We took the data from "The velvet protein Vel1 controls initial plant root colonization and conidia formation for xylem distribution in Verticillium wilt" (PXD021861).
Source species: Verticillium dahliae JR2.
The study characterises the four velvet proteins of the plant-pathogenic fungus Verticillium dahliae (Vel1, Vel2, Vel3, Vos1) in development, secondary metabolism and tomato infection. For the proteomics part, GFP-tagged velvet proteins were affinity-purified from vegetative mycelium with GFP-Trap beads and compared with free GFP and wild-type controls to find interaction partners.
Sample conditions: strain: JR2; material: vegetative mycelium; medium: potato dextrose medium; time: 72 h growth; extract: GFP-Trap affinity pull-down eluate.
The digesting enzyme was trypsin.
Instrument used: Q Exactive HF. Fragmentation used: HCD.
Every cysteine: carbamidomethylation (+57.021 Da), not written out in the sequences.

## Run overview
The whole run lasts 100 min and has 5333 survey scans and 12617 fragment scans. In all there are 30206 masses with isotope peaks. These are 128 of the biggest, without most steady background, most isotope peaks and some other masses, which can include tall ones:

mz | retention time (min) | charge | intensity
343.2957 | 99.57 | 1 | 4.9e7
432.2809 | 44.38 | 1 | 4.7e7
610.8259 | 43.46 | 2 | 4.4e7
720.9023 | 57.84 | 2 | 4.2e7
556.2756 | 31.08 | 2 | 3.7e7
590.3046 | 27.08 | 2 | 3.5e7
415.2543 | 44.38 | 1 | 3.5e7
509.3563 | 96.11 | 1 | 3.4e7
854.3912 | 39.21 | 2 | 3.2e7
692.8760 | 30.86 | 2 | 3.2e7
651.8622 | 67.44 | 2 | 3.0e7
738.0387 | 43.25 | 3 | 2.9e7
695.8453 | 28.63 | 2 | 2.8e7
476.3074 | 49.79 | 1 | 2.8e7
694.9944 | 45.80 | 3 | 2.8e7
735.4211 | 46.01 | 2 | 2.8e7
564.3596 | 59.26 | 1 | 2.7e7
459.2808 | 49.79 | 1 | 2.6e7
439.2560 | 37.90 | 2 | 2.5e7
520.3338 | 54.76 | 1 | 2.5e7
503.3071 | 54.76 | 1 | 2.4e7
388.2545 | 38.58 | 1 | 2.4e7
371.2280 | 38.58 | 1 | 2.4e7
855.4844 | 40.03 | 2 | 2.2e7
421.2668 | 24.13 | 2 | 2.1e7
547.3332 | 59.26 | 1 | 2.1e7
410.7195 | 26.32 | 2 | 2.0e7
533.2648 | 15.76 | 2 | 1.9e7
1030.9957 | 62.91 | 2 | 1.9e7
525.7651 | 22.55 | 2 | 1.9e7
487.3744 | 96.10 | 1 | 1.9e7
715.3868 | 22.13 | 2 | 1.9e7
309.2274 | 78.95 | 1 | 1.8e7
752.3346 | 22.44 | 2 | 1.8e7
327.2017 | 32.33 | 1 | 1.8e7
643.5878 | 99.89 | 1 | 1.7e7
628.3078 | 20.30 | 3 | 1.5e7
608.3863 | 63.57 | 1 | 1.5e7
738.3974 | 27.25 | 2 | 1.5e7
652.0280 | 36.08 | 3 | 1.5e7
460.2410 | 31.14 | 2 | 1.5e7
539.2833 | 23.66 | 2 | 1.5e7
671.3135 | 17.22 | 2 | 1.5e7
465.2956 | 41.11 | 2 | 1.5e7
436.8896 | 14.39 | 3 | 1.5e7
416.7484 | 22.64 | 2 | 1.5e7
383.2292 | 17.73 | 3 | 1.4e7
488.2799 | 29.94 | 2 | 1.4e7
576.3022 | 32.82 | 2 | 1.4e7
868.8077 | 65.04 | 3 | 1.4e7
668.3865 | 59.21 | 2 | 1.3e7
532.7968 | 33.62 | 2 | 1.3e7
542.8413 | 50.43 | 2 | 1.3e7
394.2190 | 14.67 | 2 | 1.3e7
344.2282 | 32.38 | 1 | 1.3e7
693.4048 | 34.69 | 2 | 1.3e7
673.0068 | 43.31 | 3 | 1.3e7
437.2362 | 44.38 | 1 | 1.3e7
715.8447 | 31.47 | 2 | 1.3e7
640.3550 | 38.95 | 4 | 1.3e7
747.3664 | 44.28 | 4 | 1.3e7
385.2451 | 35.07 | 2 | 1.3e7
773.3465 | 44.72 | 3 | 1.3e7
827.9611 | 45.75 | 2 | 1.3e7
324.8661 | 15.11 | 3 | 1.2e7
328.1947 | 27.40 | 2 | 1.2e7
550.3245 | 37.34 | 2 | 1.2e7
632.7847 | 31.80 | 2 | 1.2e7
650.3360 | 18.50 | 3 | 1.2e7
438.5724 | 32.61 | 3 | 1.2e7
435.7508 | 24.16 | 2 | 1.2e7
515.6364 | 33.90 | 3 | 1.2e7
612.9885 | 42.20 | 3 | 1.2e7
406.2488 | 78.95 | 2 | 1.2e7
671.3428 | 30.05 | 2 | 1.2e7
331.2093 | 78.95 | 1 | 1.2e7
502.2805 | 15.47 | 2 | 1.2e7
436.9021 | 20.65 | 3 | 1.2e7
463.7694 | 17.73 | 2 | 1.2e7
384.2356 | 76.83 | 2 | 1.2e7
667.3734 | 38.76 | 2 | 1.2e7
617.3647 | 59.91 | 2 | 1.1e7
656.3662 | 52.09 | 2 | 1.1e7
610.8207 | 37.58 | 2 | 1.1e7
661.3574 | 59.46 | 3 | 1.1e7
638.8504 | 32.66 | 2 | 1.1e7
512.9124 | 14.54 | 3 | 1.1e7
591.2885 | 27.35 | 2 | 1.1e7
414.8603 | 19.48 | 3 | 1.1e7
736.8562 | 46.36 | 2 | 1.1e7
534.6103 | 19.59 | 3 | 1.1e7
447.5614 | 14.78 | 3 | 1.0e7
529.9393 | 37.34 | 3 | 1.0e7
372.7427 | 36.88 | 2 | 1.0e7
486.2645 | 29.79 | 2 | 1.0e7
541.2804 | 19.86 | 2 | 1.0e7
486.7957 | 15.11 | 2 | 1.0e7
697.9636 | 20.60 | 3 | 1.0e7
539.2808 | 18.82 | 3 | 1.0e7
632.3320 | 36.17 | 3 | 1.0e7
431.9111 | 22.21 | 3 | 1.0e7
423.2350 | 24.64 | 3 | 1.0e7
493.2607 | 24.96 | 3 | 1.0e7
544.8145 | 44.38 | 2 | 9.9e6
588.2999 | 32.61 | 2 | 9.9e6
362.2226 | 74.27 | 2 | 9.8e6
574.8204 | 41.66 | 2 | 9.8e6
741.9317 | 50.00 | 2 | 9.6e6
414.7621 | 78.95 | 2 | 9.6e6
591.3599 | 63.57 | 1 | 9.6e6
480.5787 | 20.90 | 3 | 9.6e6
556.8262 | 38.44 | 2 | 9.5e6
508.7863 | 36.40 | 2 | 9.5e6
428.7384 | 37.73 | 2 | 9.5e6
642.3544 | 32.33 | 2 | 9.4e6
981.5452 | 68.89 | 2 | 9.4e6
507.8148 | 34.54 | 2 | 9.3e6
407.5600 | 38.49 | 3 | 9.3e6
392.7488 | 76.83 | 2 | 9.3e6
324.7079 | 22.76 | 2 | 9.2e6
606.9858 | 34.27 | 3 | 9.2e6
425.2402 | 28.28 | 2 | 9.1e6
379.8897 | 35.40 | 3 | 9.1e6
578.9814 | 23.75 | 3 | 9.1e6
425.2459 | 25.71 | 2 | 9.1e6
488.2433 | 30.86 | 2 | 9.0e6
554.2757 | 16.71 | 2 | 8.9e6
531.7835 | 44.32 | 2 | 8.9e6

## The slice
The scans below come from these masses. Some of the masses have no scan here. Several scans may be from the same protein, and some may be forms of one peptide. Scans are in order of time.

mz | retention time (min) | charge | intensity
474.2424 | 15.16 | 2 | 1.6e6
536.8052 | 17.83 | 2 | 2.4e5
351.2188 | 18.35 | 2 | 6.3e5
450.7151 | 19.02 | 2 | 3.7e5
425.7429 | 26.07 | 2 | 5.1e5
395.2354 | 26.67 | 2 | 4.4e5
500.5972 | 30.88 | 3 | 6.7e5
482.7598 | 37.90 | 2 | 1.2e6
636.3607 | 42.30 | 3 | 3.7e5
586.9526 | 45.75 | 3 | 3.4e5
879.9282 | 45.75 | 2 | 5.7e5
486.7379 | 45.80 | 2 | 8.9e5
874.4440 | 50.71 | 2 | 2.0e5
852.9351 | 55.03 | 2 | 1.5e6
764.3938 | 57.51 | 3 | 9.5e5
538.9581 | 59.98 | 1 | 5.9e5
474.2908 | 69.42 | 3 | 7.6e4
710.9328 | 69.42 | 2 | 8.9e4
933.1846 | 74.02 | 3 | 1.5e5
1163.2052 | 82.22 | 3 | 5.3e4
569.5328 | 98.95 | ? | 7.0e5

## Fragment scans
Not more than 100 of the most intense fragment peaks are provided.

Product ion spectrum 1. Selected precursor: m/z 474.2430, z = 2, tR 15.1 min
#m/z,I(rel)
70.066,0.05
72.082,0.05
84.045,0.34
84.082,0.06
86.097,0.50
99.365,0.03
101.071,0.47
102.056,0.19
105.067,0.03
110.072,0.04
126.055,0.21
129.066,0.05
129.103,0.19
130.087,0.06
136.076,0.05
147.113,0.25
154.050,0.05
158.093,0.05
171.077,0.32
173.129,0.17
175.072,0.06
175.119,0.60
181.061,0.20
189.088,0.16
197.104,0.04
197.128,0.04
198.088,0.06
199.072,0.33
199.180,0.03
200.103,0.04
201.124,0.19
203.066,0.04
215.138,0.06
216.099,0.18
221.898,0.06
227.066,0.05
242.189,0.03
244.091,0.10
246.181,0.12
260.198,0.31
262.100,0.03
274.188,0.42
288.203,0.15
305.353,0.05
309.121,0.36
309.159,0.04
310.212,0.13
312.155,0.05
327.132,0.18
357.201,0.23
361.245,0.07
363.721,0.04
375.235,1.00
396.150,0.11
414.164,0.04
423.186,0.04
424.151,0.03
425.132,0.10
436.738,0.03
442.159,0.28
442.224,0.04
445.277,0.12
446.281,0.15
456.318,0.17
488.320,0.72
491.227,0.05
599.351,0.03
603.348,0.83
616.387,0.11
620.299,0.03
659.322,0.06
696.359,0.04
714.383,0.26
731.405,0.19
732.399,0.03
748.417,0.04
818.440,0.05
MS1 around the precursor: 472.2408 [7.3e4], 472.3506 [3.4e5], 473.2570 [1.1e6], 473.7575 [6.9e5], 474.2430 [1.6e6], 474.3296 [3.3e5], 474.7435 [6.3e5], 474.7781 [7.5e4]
Identified fragments:
* 175.119 = y(1) +R
* 274.188 = y(2) +V
* 375.235 = y(3) +T
* 488.320 = y(4) +L
* 603.348 = y(5) +D
* 731.405 = y(6) +Q
* 818.440 = y(7) +S
* 158.093 = y(1)-NH3
* 714.383 = y(6)-NH3
* 357.201 = y(6)-H2O++
* 199.072 = b(2)-H2O
* 327.132 = b(3)-H2O
* 442.159 = b(4)-H2O
* 102.056 = a(1)
* 189.088 = a(2)
* 173.129 = internal-TV-CO
* 197.128 = internal-LT-H2O
* 198.088 = internal-SQ-H2O
* 201.124 = internal-TV
* 215.138 = internal-LT
* 216.099 = internal-SQ
* 244.091 = internal-QD
* 72.082 = imm(V)
* 84.045 = imm(E-H2O)
* 86.097 = imm(L/I)
* 101.071 = imm(Q)
Sequences that fit:
1) ESQDLTVR (prob. 0.99)
From: Nucleosome assembly protein (BJF96_g5876, A0AA45AKH8)

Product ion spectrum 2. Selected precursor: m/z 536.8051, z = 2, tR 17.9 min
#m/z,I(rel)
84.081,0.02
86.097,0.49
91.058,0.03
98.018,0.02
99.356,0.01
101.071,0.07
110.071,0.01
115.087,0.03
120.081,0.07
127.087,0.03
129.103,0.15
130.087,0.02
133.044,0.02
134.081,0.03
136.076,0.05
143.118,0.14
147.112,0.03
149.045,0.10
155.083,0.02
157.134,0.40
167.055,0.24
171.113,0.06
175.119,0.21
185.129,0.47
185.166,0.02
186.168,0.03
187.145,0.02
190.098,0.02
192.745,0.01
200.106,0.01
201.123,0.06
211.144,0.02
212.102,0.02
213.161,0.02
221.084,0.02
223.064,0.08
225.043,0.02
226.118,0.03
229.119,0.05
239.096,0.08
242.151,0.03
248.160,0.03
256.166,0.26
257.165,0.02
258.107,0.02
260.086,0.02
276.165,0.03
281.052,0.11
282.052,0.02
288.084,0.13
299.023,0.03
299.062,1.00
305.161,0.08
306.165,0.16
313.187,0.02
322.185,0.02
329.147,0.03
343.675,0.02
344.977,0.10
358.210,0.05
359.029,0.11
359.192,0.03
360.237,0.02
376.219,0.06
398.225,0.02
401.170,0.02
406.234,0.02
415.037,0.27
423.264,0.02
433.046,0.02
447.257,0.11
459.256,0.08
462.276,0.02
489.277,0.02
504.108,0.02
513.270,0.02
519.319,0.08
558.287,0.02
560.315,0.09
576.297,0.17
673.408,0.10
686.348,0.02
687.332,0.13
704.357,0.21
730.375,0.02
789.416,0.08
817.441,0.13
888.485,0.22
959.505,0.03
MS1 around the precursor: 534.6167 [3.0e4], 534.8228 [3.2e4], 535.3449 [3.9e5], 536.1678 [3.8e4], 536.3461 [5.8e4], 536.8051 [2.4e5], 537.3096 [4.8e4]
Identified fragments:
* 147.112 = y(1) +K
* 248.160 = y(2) +T
* 376.219 = y(3) +Q
* 447.257 = y(4) +A
* 576.297 = y(5) +E
* 704.357 = y(6) +Q
* 817.441 = y(7) +L
* 888.485 = y(8) +A
* 959.505 = y(9) +A
* 185.129 = b(2) +LA
* 256.166 = b(3) +A
* 129.103 = y(1)-H2O
* 130.087 = y(1)-NH3
* 358.210 = y(3)-H2O
* 359.192 = y(3)-NH3
* 558.287 = y(5)-H2O
* 686.348 = y(6)-H2O
* 687.332 = y(6)-NH3
* 343.675 = y(6)-H2O++
* 157.134 = a(2)
* 313.187 = internal-ALQ
* 329.147 = internal-QEA
* 84.081 = imm(K-NH3)
* 86.097 = imm(L/I)
* 101.071 = imm(Q)
Sequences that fit:
1) LAALQEAQTK (prob. 0.99)
From: Uncharacterized protein (BJF96_g2747, A0AA45ANC5)

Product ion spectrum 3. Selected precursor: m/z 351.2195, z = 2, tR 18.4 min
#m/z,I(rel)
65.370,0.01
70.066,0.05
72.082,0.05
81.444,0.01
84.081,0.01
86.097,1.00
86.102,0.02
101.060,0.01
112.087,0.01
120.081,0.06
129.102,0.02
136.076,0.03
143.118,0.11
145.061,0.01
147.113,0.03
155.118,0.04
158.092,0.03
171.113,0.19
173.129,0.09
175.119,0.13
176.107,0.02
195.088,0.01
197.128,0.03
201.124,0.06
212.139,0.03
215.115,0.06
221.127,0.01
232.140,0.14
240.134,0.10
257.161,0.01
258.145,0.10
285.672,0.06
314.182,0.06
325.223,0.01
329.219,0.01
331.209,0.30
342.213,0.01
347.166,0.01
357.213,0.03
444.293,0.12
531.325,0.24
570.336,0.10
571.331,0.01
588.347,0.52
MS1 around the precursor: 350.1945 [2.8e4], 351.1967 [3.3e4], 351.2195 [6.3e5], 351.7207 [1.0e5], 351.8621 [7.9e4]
Identified fragments:
* 175.119 = y(1) +R
* 232.140 = y(2) +G
* 331.209 = y(3) +V
* 444.293 = y(4) +L
* 531.325 = y(5) +S
* 588.347 = y(6) +G
* 171.113 = b(2) +LG
* 258.145 = b(3) +S
* 158.092 = y(1)-NH3
* 215.115 = y(2)-NH3
* 314.182 = y(3)-NH3
* 257.161 = y(5)-H2O++
* 570.336 = y(6)-H2O
* 285.672 = y(6)-H2O++
* 240.134 = b(3)-H2O
* 143.118 = a(2)
* 342.213 = precursor-H2O++
* 145.061 = internal-GS
* 173.129 = internal-SL-CO
* 201.124 = internal-SL
* 357.213 = internal-GSLV
* 72.082 = imm(V)
* 86.097 = imm(L/I)
* 112.087 = imm(R-NH3)
Sequences that fit:
1) LGSLVGR (prob. 0.99)
From: Nucleosome assembly protein (BJF96_g5876, A0AA45AKH8)

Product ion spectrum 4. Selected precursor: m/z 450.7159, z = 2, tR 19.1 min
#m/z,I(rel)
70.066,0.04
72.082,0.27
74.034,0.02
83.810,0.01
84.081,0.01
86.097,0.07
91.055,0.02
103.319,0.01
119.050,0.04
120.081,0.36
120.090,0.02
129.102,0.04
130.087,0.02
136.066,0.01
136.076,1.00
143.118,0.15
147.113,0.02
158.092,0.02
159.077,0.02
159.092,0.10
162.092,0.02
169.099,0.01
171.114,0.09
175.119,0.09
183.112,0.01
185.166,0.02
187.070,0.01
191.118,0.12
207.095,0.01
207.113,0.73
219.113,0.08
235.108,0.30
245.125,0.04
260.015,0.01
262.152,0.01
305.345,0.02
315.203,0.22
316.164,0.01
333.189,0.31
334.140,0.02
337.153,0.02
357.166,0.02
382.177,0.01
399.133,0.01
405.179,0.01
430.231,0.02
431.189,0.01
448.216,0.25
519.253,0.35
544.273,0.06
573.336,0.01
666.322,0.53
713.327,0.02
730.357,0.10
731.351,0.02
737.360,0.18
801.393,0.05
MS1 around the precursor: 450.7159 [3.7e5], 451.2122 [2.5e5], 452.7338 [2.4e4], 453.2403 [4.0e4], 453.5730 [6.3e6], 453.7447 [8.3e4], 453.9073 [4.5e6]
Identified fragments:
* 175.119 = y(1) +R
* 262.152 = y(2) +S
* 333.189 = y(3) +A
* 448.216 = y(4) +D
* 519.253 = y(5) +A
* 666.322 = y(6) +F
* 737.360 = y(7) +A
* 235.108 = b(2) +YA
* 382.177 = b(3) +F
* 158.092 = y(1)-NH3
* 245.125 = y(2)-NH3
* 316.164 = y(3)-NH3
* 431.189 = y(4)-NH3
* 207.113 = a(2)
* 159.077 = internal-AS
* 187.070 = internal-AD
* 191.118 = internal-AF-CO
* 219.113 = internal-AF
* 334.140 = internal-FAD
* 405.179 = internal-AFAD
* 120.081 = imm(F)
* 136.076 = imm(Y)
Sequences that fit:
1) YAFADASR (prob. 0.99)
From: Cysteine dioxygenase (BJF96_g10253, A0A2J8BNT8)
Likely interfering peptide: VAWNDPAK, 2+, precursor 450.73. Ions: y(1) 147.113, b(2) 171.114, y(3) 315.203, y(4) 430.231, y(5) 544.273, y(6) 730.357, y(7) 801.393

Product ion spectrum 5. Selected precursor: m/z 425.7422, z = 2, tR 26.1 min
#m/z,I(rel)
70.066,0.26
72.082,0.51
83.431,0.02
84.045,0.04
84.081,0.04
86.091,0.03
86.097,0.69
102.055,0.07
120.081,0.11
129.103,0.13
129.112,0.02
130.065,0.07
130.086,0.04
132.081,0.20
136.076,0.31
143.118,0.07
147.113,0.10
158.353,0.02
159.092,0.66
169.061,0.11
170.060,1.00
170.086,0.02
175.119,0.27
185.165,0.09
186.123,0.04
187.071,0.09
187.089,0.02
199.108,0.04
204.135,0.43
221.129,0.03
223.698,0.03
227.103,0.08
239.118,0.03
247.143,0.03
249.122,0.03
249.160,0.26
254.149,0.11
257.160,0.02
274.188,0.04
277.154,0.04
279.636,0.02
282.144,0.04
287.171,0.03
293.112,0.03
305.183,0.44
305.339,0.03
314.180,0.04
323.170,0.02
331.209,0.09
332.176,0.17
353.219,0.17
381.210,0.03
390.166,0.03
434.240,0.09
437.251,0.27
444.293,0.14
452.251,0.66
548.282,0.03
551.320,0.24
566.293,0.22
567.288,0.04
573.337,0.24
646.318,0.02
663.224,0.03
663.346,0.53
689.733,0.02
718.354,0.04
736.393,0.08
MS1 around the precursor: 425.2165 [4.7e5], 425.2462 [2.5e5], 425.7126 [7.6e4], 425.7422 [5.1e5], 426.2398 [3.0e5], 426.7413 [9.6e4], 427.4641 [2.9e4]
Identified fragments:
* 147.113 = y(1) +K
* 204.135 = y(2) +G
* 305.183 = y(3) +T
* 452.251 = y(4) +F
* 551.320 = y(5) +V
* 187.071 = b(2) +EG
* 129.103 = y(1)-H2O
* 130.086 = y(1)-NH3
* 186.123 = y(2)-H2O
* 287.171 = y(3)-H2O
* 434.240 = y(4)-H2O
* 169.061 = b(2)-H2O
* 282.144 = b(3)-H2O
* 381.210 = b(4)-H2O
* 102.055 = a(1)
* 72.082 = imm(V)
* 84.045 = imm(E-H2O)
* 84.081 = imm(K-NH3)
* 86.097 = imm(L/I)
* 120.081 = imm(F)
Sequences that fit:
1) EGLVFTGK (prob. 0.90)
From: dihydroxy-acid dehydratase (BJF96_g9624, A0A2J8EUI6)

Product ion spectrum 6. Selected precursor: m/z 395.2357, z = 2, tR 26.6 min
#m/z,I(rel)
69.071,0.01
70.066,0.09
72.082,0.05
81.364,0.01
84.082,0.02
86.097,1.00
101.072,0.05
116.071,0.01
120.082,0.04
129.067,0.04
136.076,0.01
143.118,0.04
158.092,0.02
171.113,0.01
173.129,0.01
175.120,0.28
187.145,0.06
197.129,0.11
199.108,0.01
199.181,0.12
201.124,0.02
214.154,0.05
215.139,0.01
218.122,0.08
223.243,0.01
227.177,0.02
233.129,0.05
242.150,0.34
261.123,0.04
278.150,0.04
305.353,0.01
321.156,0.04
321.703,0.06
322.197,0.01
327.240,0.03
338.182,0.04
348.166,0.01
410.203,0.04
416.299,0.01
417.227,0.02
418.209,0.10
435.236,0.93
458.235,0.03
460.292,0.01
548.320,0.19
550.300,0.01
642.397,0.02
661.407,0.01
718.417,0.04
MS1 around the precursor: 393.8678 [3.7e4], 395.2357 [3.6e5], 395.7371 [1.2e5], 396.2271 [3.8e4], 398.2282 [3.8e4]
Identified fragments:
* 175.120 = y(1) +R
* 338.182 = y(2) +Y
* 435.236 = y(3) +P
* 548.320 = y(4) +I
* 661.407 = y(5) +L
* 718.417 = y(6) +G
* 129.067 = b(2) +AG
* 242.150 = b(3) +L
* 158.092 = y(1)-NH3
* 321.156 = y(2)-NH3
* 417.227 = y(3)-H2O
* 418.209 = y(3)-NH3
* 101.072 = a(2)
* 214.154 = a(3)
* 143.118 = internal-GL-CO
* 171.113 = internal-GL
* 199.181 = internal-LI-CO
* 227.177 = internal-LI
* 233.129 = internal-PY-CO
* 261.123 = internal-PY
* 70.066 = imm(P)
* 86.097 = imm(L/I)
* 136.076 = imm(Y)
Sequences that fit:
1) AGLIPYR (prob. 0.99)
From: dihydroxy-acid dehydratase (BJF96_g9624, A0A2J8EUI6)

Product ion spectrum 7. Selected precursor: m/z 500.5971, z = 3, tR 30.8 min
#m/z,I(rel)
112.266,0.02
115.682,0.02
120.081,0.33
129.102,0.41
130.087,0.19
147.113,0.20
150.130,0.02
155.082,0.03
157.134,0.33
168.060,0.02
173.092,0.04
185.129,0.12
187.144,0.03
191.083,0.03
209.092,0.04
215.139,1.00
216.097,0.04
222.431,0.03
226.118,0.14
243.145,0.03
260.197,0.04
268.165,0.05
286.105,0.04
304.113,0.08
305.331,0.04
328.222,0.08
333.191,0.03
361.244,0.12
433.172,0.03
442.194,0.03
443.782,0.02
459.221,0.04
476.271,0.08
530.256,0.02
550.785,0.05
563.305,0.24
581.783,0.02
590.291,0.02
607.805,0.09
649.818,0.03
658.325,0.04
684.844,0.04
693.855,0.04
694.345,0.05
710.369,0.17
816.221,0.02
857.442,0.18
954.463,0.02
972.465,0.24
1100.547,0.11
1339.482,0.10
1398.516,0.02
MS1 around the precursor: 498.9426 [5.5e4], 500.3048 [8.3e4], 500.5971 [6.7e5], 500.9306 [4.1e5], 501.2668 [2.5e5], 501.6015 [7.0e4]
Identified fragments:
* 147.113 = y(1) +K
* 260.197 = y(2) +I
* 361.244 = y(3) +T
* 476.271 = y(4) +D
* 563.305 = y(5) +S
* 710.369 = y(6) +F
* 857.442 = y(7) +F
* 972.465 = y(8) +D
* 550.785 = y(9)++ +K
* 607.805 = y(10)++ +N
* 658.325 = y(11)++ +T
* 693.855 = y(12)++ +A
* 185.129 = b(2) +LA
* 129.102 = y(1)-H2O
* 130.087 = y(1)-NH3
* 954.463 = y(8)-H2O
* 649.818 = y(11)-NH3++
* 684.844 = y(12)-H2O++
* 268.165 = b(3)-H2O
* 157.134 = a(2)
* 155.082 = internal-AT-H2O
* 173.092 = internal-AT
* 187.144 = internal-TI-CO
* 215.139 = internal-TI
* 216.097 = internal-TN
* 243.145 = internal-NK
* 286.105 = internal-SDT-H2O
* 304.113 = internal-SDT
* 459.221 = internal-TNKD
* 120.081 = imm(F)
Sequences that fit:
1) LATNKDFFSDTIK (prob. 0.99)
From: NADP-dependent oxidoreductase domain-containing protein (VDGE_10201, A0A366PNJ9)

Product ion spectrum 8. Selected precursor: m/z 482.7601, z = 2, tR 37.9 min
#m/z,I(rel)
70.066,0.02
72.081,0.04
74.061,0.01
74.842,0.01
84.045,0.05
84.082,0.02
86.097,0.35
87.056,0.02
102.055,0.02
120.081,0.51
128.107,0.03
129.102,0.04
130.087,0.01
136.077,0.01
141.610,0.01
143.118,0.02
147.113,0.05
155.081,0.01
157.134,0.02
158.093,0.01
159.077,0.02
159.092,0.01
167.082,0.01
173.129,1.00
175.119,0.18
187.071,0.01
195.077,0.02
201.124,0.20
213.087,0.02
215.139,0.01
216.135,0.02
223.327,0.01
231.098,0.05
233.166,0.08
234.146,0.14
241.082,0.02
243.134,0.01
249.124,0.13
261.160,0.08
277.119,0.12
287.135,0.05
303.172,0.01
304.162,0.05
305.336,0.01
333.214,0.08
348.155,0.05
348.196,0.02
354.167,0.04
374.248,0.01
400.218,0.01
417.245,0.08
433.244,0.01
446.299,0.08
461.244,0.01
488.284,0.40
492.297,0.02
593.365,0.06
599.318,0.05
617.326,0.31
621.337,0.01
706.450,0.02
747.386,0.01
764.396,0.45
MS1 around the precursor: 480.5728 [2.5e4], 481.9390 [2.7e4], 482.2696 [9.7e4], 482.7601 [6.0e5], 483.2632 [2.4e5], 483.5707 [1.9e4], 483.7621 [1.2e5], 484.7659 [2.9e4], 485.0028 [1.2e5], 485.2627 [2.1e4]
Identified fragments:
* 175.119 = y(1) +R
* 304.162 = y(2) +E
* 417.245 = y(3) +I
* 488.284 = y(4) +A
* 617.326 = y(5) +E
* 764.396 = y(6) +F
* 201.124 = b(2) +SL
* 348.196 = b(3) +F
* 158.093 = y(1)-NH3
* 287.135 = y(2)-NH3
* 400.218 = y(3)-NH3
* 599.318 = y(5)-H2O
* 173.129 = a(2)
* 215.139 = internal-IE-CO
* 233.166 = internal-LF-CO
* 243.134 = internal-IE
* 249.124 = internal-FE-CO
* 261.160 = internal-LF
* 277.119 = internal-FE
* 348.155 = internal-FEA
* 461.244 = internal-LFEA
* 84.045 = imm(E-H2O)
* 86.097 = imm(L/I)
* 102.055 = imm(E)
* 120.081 = imm(F)
Sequences that fit:
1) SLFEAIER (prob. 0.99)
From: 4-hydroxyphenylpyruvate dioxygenase (VDGE_03922, A0A366NJW7)

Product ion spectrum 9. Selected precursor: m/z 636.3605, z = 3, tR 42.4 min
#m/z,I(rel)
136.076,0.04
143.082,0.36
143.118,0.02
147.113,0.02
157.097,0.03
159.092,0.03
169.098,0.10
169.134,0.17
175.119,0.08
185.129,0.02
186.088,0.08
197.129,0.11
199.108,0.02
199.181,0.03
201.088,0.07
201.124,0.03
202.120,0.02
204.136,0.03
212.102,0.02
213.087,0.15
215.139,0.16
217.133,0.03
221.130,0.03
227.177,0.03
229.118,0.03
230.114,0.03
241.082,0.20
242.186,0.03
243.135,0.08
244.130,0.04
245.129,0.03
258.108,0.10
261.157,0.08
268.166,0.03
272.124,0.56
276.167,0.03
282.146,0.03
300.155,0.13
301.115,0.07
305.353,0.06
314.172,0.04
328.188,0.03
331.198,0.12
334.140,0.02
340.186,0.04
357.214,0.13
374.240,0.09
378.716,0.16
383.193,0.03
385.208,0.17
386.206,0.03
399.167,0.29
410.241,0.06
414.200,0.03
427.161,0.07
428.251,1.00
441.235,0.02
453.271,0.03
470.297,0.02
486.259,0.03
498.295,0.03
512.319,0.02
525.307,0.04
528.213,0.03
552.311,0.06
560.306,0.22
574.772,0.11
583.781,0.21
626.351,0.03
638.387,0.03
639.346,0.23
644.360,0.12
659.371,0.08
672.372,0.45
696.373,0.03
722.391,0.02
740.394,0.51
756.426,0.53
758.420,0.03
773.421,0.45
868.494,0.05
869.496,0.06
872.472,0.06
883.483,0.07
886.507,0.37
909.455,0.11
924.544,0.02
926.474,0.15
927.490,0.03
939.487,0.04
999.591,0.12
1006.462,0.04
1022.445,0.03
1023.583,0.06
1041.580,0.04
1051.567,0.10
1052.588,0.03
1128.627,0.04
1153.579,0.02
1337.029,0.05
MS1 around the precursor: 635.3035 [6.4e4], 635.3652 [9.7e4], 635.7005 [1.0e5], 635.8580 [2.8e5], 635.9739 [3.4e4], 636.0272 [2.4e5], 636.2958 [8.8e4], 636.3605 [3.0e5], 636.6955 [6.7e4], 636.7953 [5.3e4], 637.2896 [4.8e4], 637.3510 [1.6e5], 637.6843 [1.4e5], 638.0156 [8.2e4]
Identified fragments: none made
Sequences that fit: no confident match

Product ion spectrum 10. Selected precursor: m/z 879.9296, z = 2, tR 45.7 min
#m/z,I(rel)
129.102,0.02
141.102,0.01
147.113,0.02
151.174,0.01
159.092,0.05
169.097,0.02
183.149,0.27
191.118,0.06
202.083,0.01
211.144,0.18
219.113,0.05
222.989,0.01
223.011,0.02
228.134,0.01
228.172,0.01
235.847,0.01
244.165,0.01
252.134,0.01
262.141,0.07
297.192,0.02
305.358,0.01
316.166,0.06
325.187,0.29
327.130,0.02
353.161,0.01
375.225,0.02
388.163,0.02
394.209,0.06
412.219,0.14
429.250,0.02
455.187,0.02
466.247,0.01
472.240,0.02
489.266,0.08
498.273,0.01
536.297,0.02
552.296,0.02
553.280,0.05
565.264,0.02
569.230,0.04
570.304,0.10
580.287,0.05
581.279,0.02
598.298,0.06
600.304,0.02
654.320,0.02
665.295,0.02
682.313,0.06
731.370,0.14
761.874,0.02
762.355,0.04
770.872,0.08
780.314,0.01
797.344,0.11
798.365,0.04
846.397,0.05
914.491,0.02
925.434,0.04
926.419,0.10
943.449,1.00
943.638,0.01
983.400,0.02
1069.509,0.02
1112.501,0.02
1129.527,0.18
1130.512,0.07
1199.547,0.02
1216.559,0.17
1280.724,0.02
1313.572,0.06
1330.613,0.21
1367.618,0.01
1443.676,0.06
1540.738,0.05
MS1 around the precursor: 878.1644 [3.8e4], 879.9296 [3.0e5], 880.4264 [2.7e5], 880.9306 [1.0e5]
Identified fragments:
* 147.113 = y(1) +K
* 262.141 = y(2) +D
* 375.225 = y(3) +L
* 489.266 = y(4) +N
* 731.370 = y(6) +NQ
* 846.397 = y(7) +D
* 943.449 = y(8) +P
* 1129.527 = y(9) +W
* 565.264 = y(9)++
* 1216.559 = y(10) +S
* 1330.613 = y(11) +N
* 1443.676 = y(12) +L
* 1540.738 = y(13) +P
* 770.872 = y(13)++
* 219.113 = b(2) +FA
* 316.166 = b(3) +P
* 429.250 = b(4) +L
* 129.102 = y(1)-H2O
* 472.240 = y(4)-NH3
* 600.304 = y(5)-NH3
* 925.434 = y(8)-H2O
* 926.419 = y(8)-NH3
* 1112.501 = y(9)-NH3
* 1199.547 = y(10)-NH3
* 1313.572 = y(11)-NH3
* 761.874 = y(13)-H2O++
* 762.355 = y(13)-NH3++
* 1367.618 = b(12)-NH3
* 191.118 = a(2)
* 141.102 = internal-AP-CO
* 169.097 = internal-AP
* 183.149 = internal-PL-CO
* 202.083 = internal-NS
* 211.144 = internal-PL
* 228.134 = internal-LN
* 325.187 = internal-PLN
* 327.130 = internal-PDN
* 388.163 = internal-NSW
* 412.219 = internal-PLNS
* 455.187 = internal-PDNQ
* 569.230 = internal-PDNQN
* 598.298 = internal-PLNSW
* 682.313 = internal-PDNQNL
* 159.092 = imm(W)
Sequences that fit:
1) FAPLNSWPDNQNLDK (prob. 0.99)
From: Catalase-peroxidase (katG, A0AA44WD45)

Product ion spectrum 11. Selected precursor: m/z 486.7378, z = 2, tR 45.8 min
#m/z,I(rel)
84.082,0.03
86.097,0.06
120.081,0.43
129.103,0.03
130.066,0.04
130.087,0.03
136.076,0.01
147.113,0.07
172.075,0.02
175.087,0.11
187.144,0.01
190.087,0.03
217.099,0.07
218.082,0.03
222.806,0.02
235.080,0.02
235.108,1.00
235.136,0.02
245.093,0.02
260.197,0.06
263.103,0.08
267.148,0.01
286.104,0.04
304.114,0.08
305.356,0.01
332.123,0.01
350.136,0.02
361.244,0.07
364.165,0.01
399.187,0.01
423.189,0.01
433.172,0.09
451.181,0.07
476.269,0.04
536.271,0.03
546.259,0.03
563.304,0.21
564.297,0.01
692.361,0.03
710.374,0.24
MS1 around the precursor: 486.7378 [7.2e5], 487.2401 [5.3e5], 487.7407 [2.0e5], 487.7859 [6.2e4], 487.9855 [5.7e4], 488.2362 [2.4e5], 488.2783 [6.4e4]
Against scan 7, the neutral mass is about 527.31 Da lighter. Shared peaks include scan 7's y(1), y(2), y(3), y(4), y(5) and y(6).
Identified fragments:
* 147.113 = y(1) +K
* 260.197 = y(2) +I
* 361.244 = y(3) +T
* 476.269 = y(4) +D
* 563.304 = y(5) +S
* 710.374 = y(6) +F
* 263.103 = b(2) +DF
* 129.103 = y(1)-H2O
* 130.087 = y(1)-NH3
* 692.361 = y(6)-H2O
* 245.093 = b(2)-H2O
* 235.108 = a(2)
* 286.104 = internal-SDT-H2O
* 304.114 = internal-SDT
* 332.123 = internal-FSD-H2O
* 350.136 = internal-FSD
* 451.181 = internal-FSDT
* 84.082 = imm(K-NH3)
* 86.097 = imm(L/I)
* 120.081 = imm(F)
Sequences that fit:
1) DFFSDTIK (prob. 0.99)
From: NADP-dependent oxidoreductase domain-containing protein (VDGE_10201, A0A366PNJ9)

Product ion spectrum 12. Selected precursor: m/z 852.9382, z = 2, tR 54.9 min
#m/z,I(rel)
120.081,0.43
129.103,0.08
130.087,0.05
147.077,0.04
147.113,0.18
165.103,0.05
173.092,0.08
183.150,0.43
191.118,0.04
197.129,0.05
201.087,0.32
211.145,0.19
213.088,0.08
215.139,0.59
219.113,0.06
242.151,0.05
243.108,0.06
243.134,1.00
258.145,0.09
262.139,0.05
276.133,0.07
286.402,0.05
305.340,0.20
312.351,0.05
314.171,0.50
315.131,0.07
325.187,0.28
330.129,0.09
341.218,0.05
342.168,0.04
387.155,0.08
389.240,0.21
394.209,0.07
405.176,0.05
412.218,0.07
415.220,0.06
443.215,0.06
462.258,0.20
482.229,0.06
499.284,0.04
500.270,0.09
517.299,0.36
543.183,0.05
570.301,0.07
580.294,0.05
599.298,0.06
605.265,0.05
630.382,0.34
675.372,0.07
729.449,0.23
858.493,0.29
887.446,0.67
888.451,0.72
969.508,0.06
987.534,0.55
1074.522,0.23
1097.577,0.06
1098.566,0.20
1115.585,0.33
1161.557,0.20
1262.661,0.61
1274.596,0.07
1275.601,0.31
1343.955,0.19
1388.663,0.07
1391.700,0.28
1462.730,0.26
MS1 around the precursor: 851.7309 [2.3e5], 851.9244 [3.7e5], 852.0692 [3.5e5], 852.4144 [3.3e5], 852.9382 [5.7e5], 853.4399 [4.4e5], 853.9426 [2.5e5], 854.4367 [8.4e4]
Identified fragments:
* 147.113 = y(1) +K
* 389.240 = y(3) +LE
* 517.299 = y(4) +Q
* 630.382 = y(5) +L
* 729.449 = y(6) +V
* 858.493 = y(7) +E
* 987.534 = y(8) +E
* 1115.585 = y(9) +Q
* 1262.661 = y(10) +F
* 1391.700 = y(11) +E
* 1462.730 = y(12) +A
* 243.134 = b(2) +LE
* 314.171 = b(3) +A
* 443.215 = b(4) +E
* 129.103 = y(1)-H2O
* 130.087 = y(1)-NH3
* 258.145 = y(2)-H2O
* 499.284 = y(4)-H2O
* 500.270 = y(4)-NH3
* 1097.577 = y(9)-H2O
* 1098.566 = y(9)-NH3
* 215.139 = a(2)
* 415.220 = a(4)
* 173.092 = internal-EA-CO
* 201.087 = internal-EA
* 242.151 = internal-LQ
* 276.133 = internal-FQ
* 330.129 = internal-EAE
* 341.218 = internal-VLQ
* 405.176 = internal-EFQ
* 120.081 = imm(F)
Sequences that fit:
1) LEAEFQEEVLQLEK (prob. 0.99)
From: Nucleosome assembly protein (BJF96_g5876, A0AA45AKH8)

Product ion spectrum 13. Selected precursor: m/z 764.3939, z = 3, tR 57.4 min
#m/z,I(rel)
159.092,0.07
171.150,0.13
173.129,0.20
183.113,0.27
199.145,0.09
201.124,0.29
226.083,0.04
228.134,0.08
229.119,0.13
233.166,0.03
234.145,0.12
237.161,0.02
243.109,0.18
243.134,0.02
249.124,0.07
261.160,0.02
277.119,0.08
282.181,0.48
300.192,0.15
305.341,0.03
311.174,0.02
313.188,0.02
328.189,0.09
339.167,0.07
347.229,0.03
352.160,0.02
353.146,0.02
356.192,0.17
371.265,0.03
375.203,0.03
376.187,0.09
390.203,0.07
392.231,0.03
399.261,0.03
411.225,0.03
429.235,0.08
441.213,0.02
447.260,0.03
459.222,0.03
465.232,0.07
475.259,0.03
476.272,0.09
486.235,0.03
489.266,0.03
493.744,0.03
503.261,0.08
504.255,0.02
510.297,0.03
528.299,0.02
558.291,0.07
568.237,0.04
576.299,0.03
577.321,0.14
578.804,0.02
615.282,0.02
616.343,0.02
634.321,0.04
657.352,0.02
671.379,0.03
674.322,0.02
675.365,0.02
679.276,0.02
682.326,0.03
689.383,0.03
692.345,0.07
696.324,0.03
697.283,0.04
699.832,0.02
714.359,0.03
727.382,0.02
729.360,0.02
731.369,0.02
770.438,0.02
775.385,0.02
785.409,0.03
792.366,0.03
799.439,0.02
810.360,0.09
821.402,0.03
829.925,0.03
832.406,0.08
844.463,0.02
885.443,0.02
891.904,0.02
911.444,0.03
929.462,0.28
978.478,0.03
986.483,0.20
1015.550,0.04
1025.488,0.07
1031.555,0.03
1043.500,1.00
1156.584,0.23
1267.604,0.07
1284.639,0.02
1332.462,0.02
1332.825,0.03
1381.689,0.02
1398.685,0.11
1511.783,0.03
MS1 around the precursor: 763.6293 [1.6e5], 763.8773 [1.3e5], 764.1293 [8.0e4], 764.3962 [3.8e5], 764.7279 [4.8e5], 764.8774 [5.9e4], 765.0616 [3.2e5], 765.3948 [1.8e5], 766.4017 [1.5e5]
Identified fragments: none made
Sequences that fit: unassigned

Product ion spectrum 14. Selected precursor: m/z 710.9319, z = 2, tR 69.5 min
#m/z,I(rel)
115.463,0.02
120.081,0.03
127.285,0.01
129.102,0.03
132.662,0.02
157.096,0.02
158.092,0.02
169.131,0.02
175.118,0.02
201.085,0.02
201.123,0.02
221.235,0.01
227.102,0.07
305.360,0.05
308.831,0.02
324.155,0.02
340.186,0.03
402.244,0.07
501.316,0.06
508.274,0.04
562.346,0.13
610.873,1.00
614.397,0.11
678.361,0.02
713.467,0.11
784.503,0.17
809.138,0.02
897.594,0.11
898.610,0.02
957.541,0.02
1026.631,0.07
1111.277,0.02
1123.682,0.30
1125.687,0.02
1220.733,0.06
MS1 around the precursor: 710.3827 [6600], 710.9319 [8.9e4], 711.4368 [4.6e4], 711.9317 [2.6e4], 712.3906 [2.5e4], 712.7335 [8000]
Identified fragments:
* 175.118 = y(1) +R
* 402.244 = y(4) +GGL
* 501.316 = y(5) +V
* 614.397 = y(6) +L
* 713.467 = y(7) +V
* 784.503 = y(8) +A
* 897.594 = y(9) +L
* 1026.631 = y(10) +E
* 1123.682 = y(11) +P
* 562.346 = y(11)++
* 1220.733 = y(12) +P
* 610.873 = y(12)++
* 201.123 = b(2) +LS
* 158.092 = y(1)-NH3
* 129.102 = internal-VG-CO
* 157.096 = internal-VG
* 227.102 = internal-PE
* 324.155 = internal-PPE
* 340.186 = internal-PEL
* 508.274 = internal-PPELA
Sequences that fit:
1) LSPPELAVLVGGLR (prob. 0.99)
From: Catalase-peroxidase (katG, A0AA44WD45)

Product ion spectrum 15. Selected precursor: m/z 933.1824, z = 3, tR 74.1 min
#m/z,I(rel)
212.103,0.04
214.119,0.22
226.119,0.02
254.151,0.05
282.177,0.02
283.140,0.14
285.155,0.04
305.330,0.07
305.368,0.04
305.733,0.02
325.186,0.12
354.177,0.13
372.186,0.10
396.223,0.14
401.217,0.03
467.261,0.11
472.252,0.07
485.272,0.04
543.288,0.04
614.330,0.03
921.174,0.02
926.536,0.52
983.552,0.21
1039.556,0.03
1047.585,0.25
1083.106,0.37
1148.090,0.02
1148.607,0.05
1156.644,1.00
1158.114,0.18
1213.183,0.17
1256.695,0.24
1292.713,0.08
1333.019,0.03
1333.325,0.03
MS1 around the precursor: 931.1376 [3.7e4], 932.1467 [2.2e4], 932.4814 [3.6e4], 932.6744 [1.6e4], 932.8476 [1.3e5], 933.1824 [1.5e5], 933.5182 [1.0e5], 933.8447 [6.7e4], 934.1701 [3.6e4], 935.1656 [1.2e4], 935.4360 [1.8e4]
Identified fragments:
* 926.536 = y(17)++
* 983.552 = y(18)++ +N
* 1047.585 = y(19)++ +Q
* 1083.106 = y(20)++ +A
* 1156.644 = y(21)++ +F
* 1213.183 = y(22)++ +I
* 1256.695 = y(23)++ +S
* 214.119 = b(3) +AAA
* 285.155 = b(4) +A
* 372.186 = b(5) +S
* 485.272 = b(6) +I
* 354.177 = b(5)-H2O
* 467.261 = b(6)-H2O
* 614.330 = b(7)-H2O
* 1039.556 = b(20)-H2O++
* 212.103 = internal-NP
* 226.119 = internal-PQ
Sequences that fit:
1) AAAASIFAQNPQLVQMIQGRLGSLVGR selected as M+1 (prob. 0.90)
From: Nucleosome assembly protein (BJF96_g5876, A0AA45AKH8)

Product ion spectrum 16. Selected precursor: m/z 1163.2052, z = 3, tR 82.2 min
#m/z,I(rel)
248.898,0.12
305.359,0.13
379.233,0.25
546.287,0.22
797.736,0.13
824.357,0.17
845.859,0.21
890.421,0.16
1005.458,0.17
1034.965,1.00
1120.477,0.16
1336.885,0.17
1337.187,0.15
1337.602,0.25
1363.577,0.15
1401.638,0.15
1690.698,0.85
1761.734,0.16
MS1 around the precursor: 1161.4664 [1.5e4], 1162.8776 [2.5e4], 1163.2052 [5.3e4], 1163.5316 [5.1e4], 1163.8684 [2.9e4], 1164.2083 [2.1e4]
Identified fragments:
* 546.287 = y(4)
* 890.421 = y(8)
* 1005.458 = y(9) +D
* 1120.477 = y(10) +D
* 1363.577 = y(12) +DQ
* 1690.698 = y(15) +PTE
* 845.859 = y(15)++
* 1761.734 = y(16) +A
* 1034.965 = y(19)++ +PPL
* 1401.638 = b(12)-NH3
* 379.233 = internal-PPLA
Sequences that fit:
1) TVPTESFFNFFTPPLAPTEDQDDAASDIEER selected as M+1 (prob. 0.75)
2) TVPTESFFN(deam)FFTPPLAPTEDQDDAASDIEER (prob. 0.10)
From: Nucleosome assembly protein (BJF96_g5876, A0AA45AKH8)

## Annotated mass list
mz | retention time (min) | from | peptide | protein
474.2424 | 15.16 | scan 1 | ESQDLTVR | Nucleosome assembly protein (A0AA45AKH8)
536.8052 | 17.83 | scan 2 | LAALQEAQTK | Uncharacterized protein (A0AA45ANC5)
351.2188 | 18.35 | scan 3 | LGSLVGR | Nucleosome assembly protein (A0AA45AKH8)
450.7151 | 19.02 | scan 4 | YAFADASR | Cysteine dioxygenase (A0A2J8BNT8)
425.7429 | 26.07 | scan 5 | EGLVFTGK | dihydroxy-acid dehydratase (A0A2J8EUI6)
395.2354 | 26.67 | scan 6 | AGLIPYR | dihydroxy-acid dehydratase (A0A2J8EUI6)
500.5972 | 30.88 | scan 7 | LATNKDFFSDTIK | NADP-dependent oxidoreductase domain-containing protein (A0A366PNJ9)
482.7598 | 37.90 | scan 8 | SLFEAIER | 4-hydroxyphenylpyruvate dioxygenase (A0A366NJW7)
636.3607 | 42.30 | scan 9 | unknown | -
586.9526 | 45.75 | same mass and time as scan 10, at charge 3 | FAPLNSWPDNQNLDK | katG
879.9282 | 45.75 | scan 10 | FAPLNSWPDNQNLDK | katG
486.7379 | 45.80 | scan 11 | DFFSDTIK | NADP-dependent oxidoreductase domain-containing protein (A0A366PNJ9)
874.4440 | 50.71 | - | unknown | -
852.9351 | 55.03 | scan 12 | LEAEFQEEVLQLEK | Nucleosome assembly protein (A0AA45AKH8)
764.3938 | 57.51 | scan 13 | unknown | -
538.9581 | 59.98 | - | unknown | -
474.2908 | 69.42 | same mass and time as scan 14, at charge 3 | LSPPELAVLVGGLR | katG
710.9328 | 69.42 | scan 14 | LSPPELAVLVGGLR | katG
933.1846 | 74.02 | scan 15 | AAAASIFAQNPQLVQMIQGRLGSLVGR selected as M+1 | Nucleosome assembly protein (A0AA45AKH8)
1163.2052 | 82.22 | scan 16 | TVPTESFFNFFTPPLAPTEDQDDAASDIEER selected as M+1 (uncertain) | Nucleosome assembly protein (A0AA45AKH8)
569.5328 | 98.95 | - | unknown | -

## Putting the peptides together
- Scans 1, 3, 12, 15 and 16: 5 peptides of Nucleosome assembly protein (BJF96_g5876, A0AA45AKH8). These scans cover residues 51-77, 106-119, 269-276 and 296-326 of its 408 residues.
- Scans 5 and 6: 2 peptides of dihydroxy-acid dehydratase (BJF96_g9624, A0A2J8EUI6). These scans cover residues 107-113 and 439-446 of its 601 residues.
- Scans 7 and 11: 2 peptides of NADP-dependent oxidoreductase domain-containing protein (VDGE_10201, A0A366PNJ9). These scans cover residues 244-256 of its 350 residues.
- Scans 10 and 14: 2 peptides of Catalase-peroxidase (katG, A0AA44WD45). These scans cover residues 156-170 and 652-665 of its 772 residues.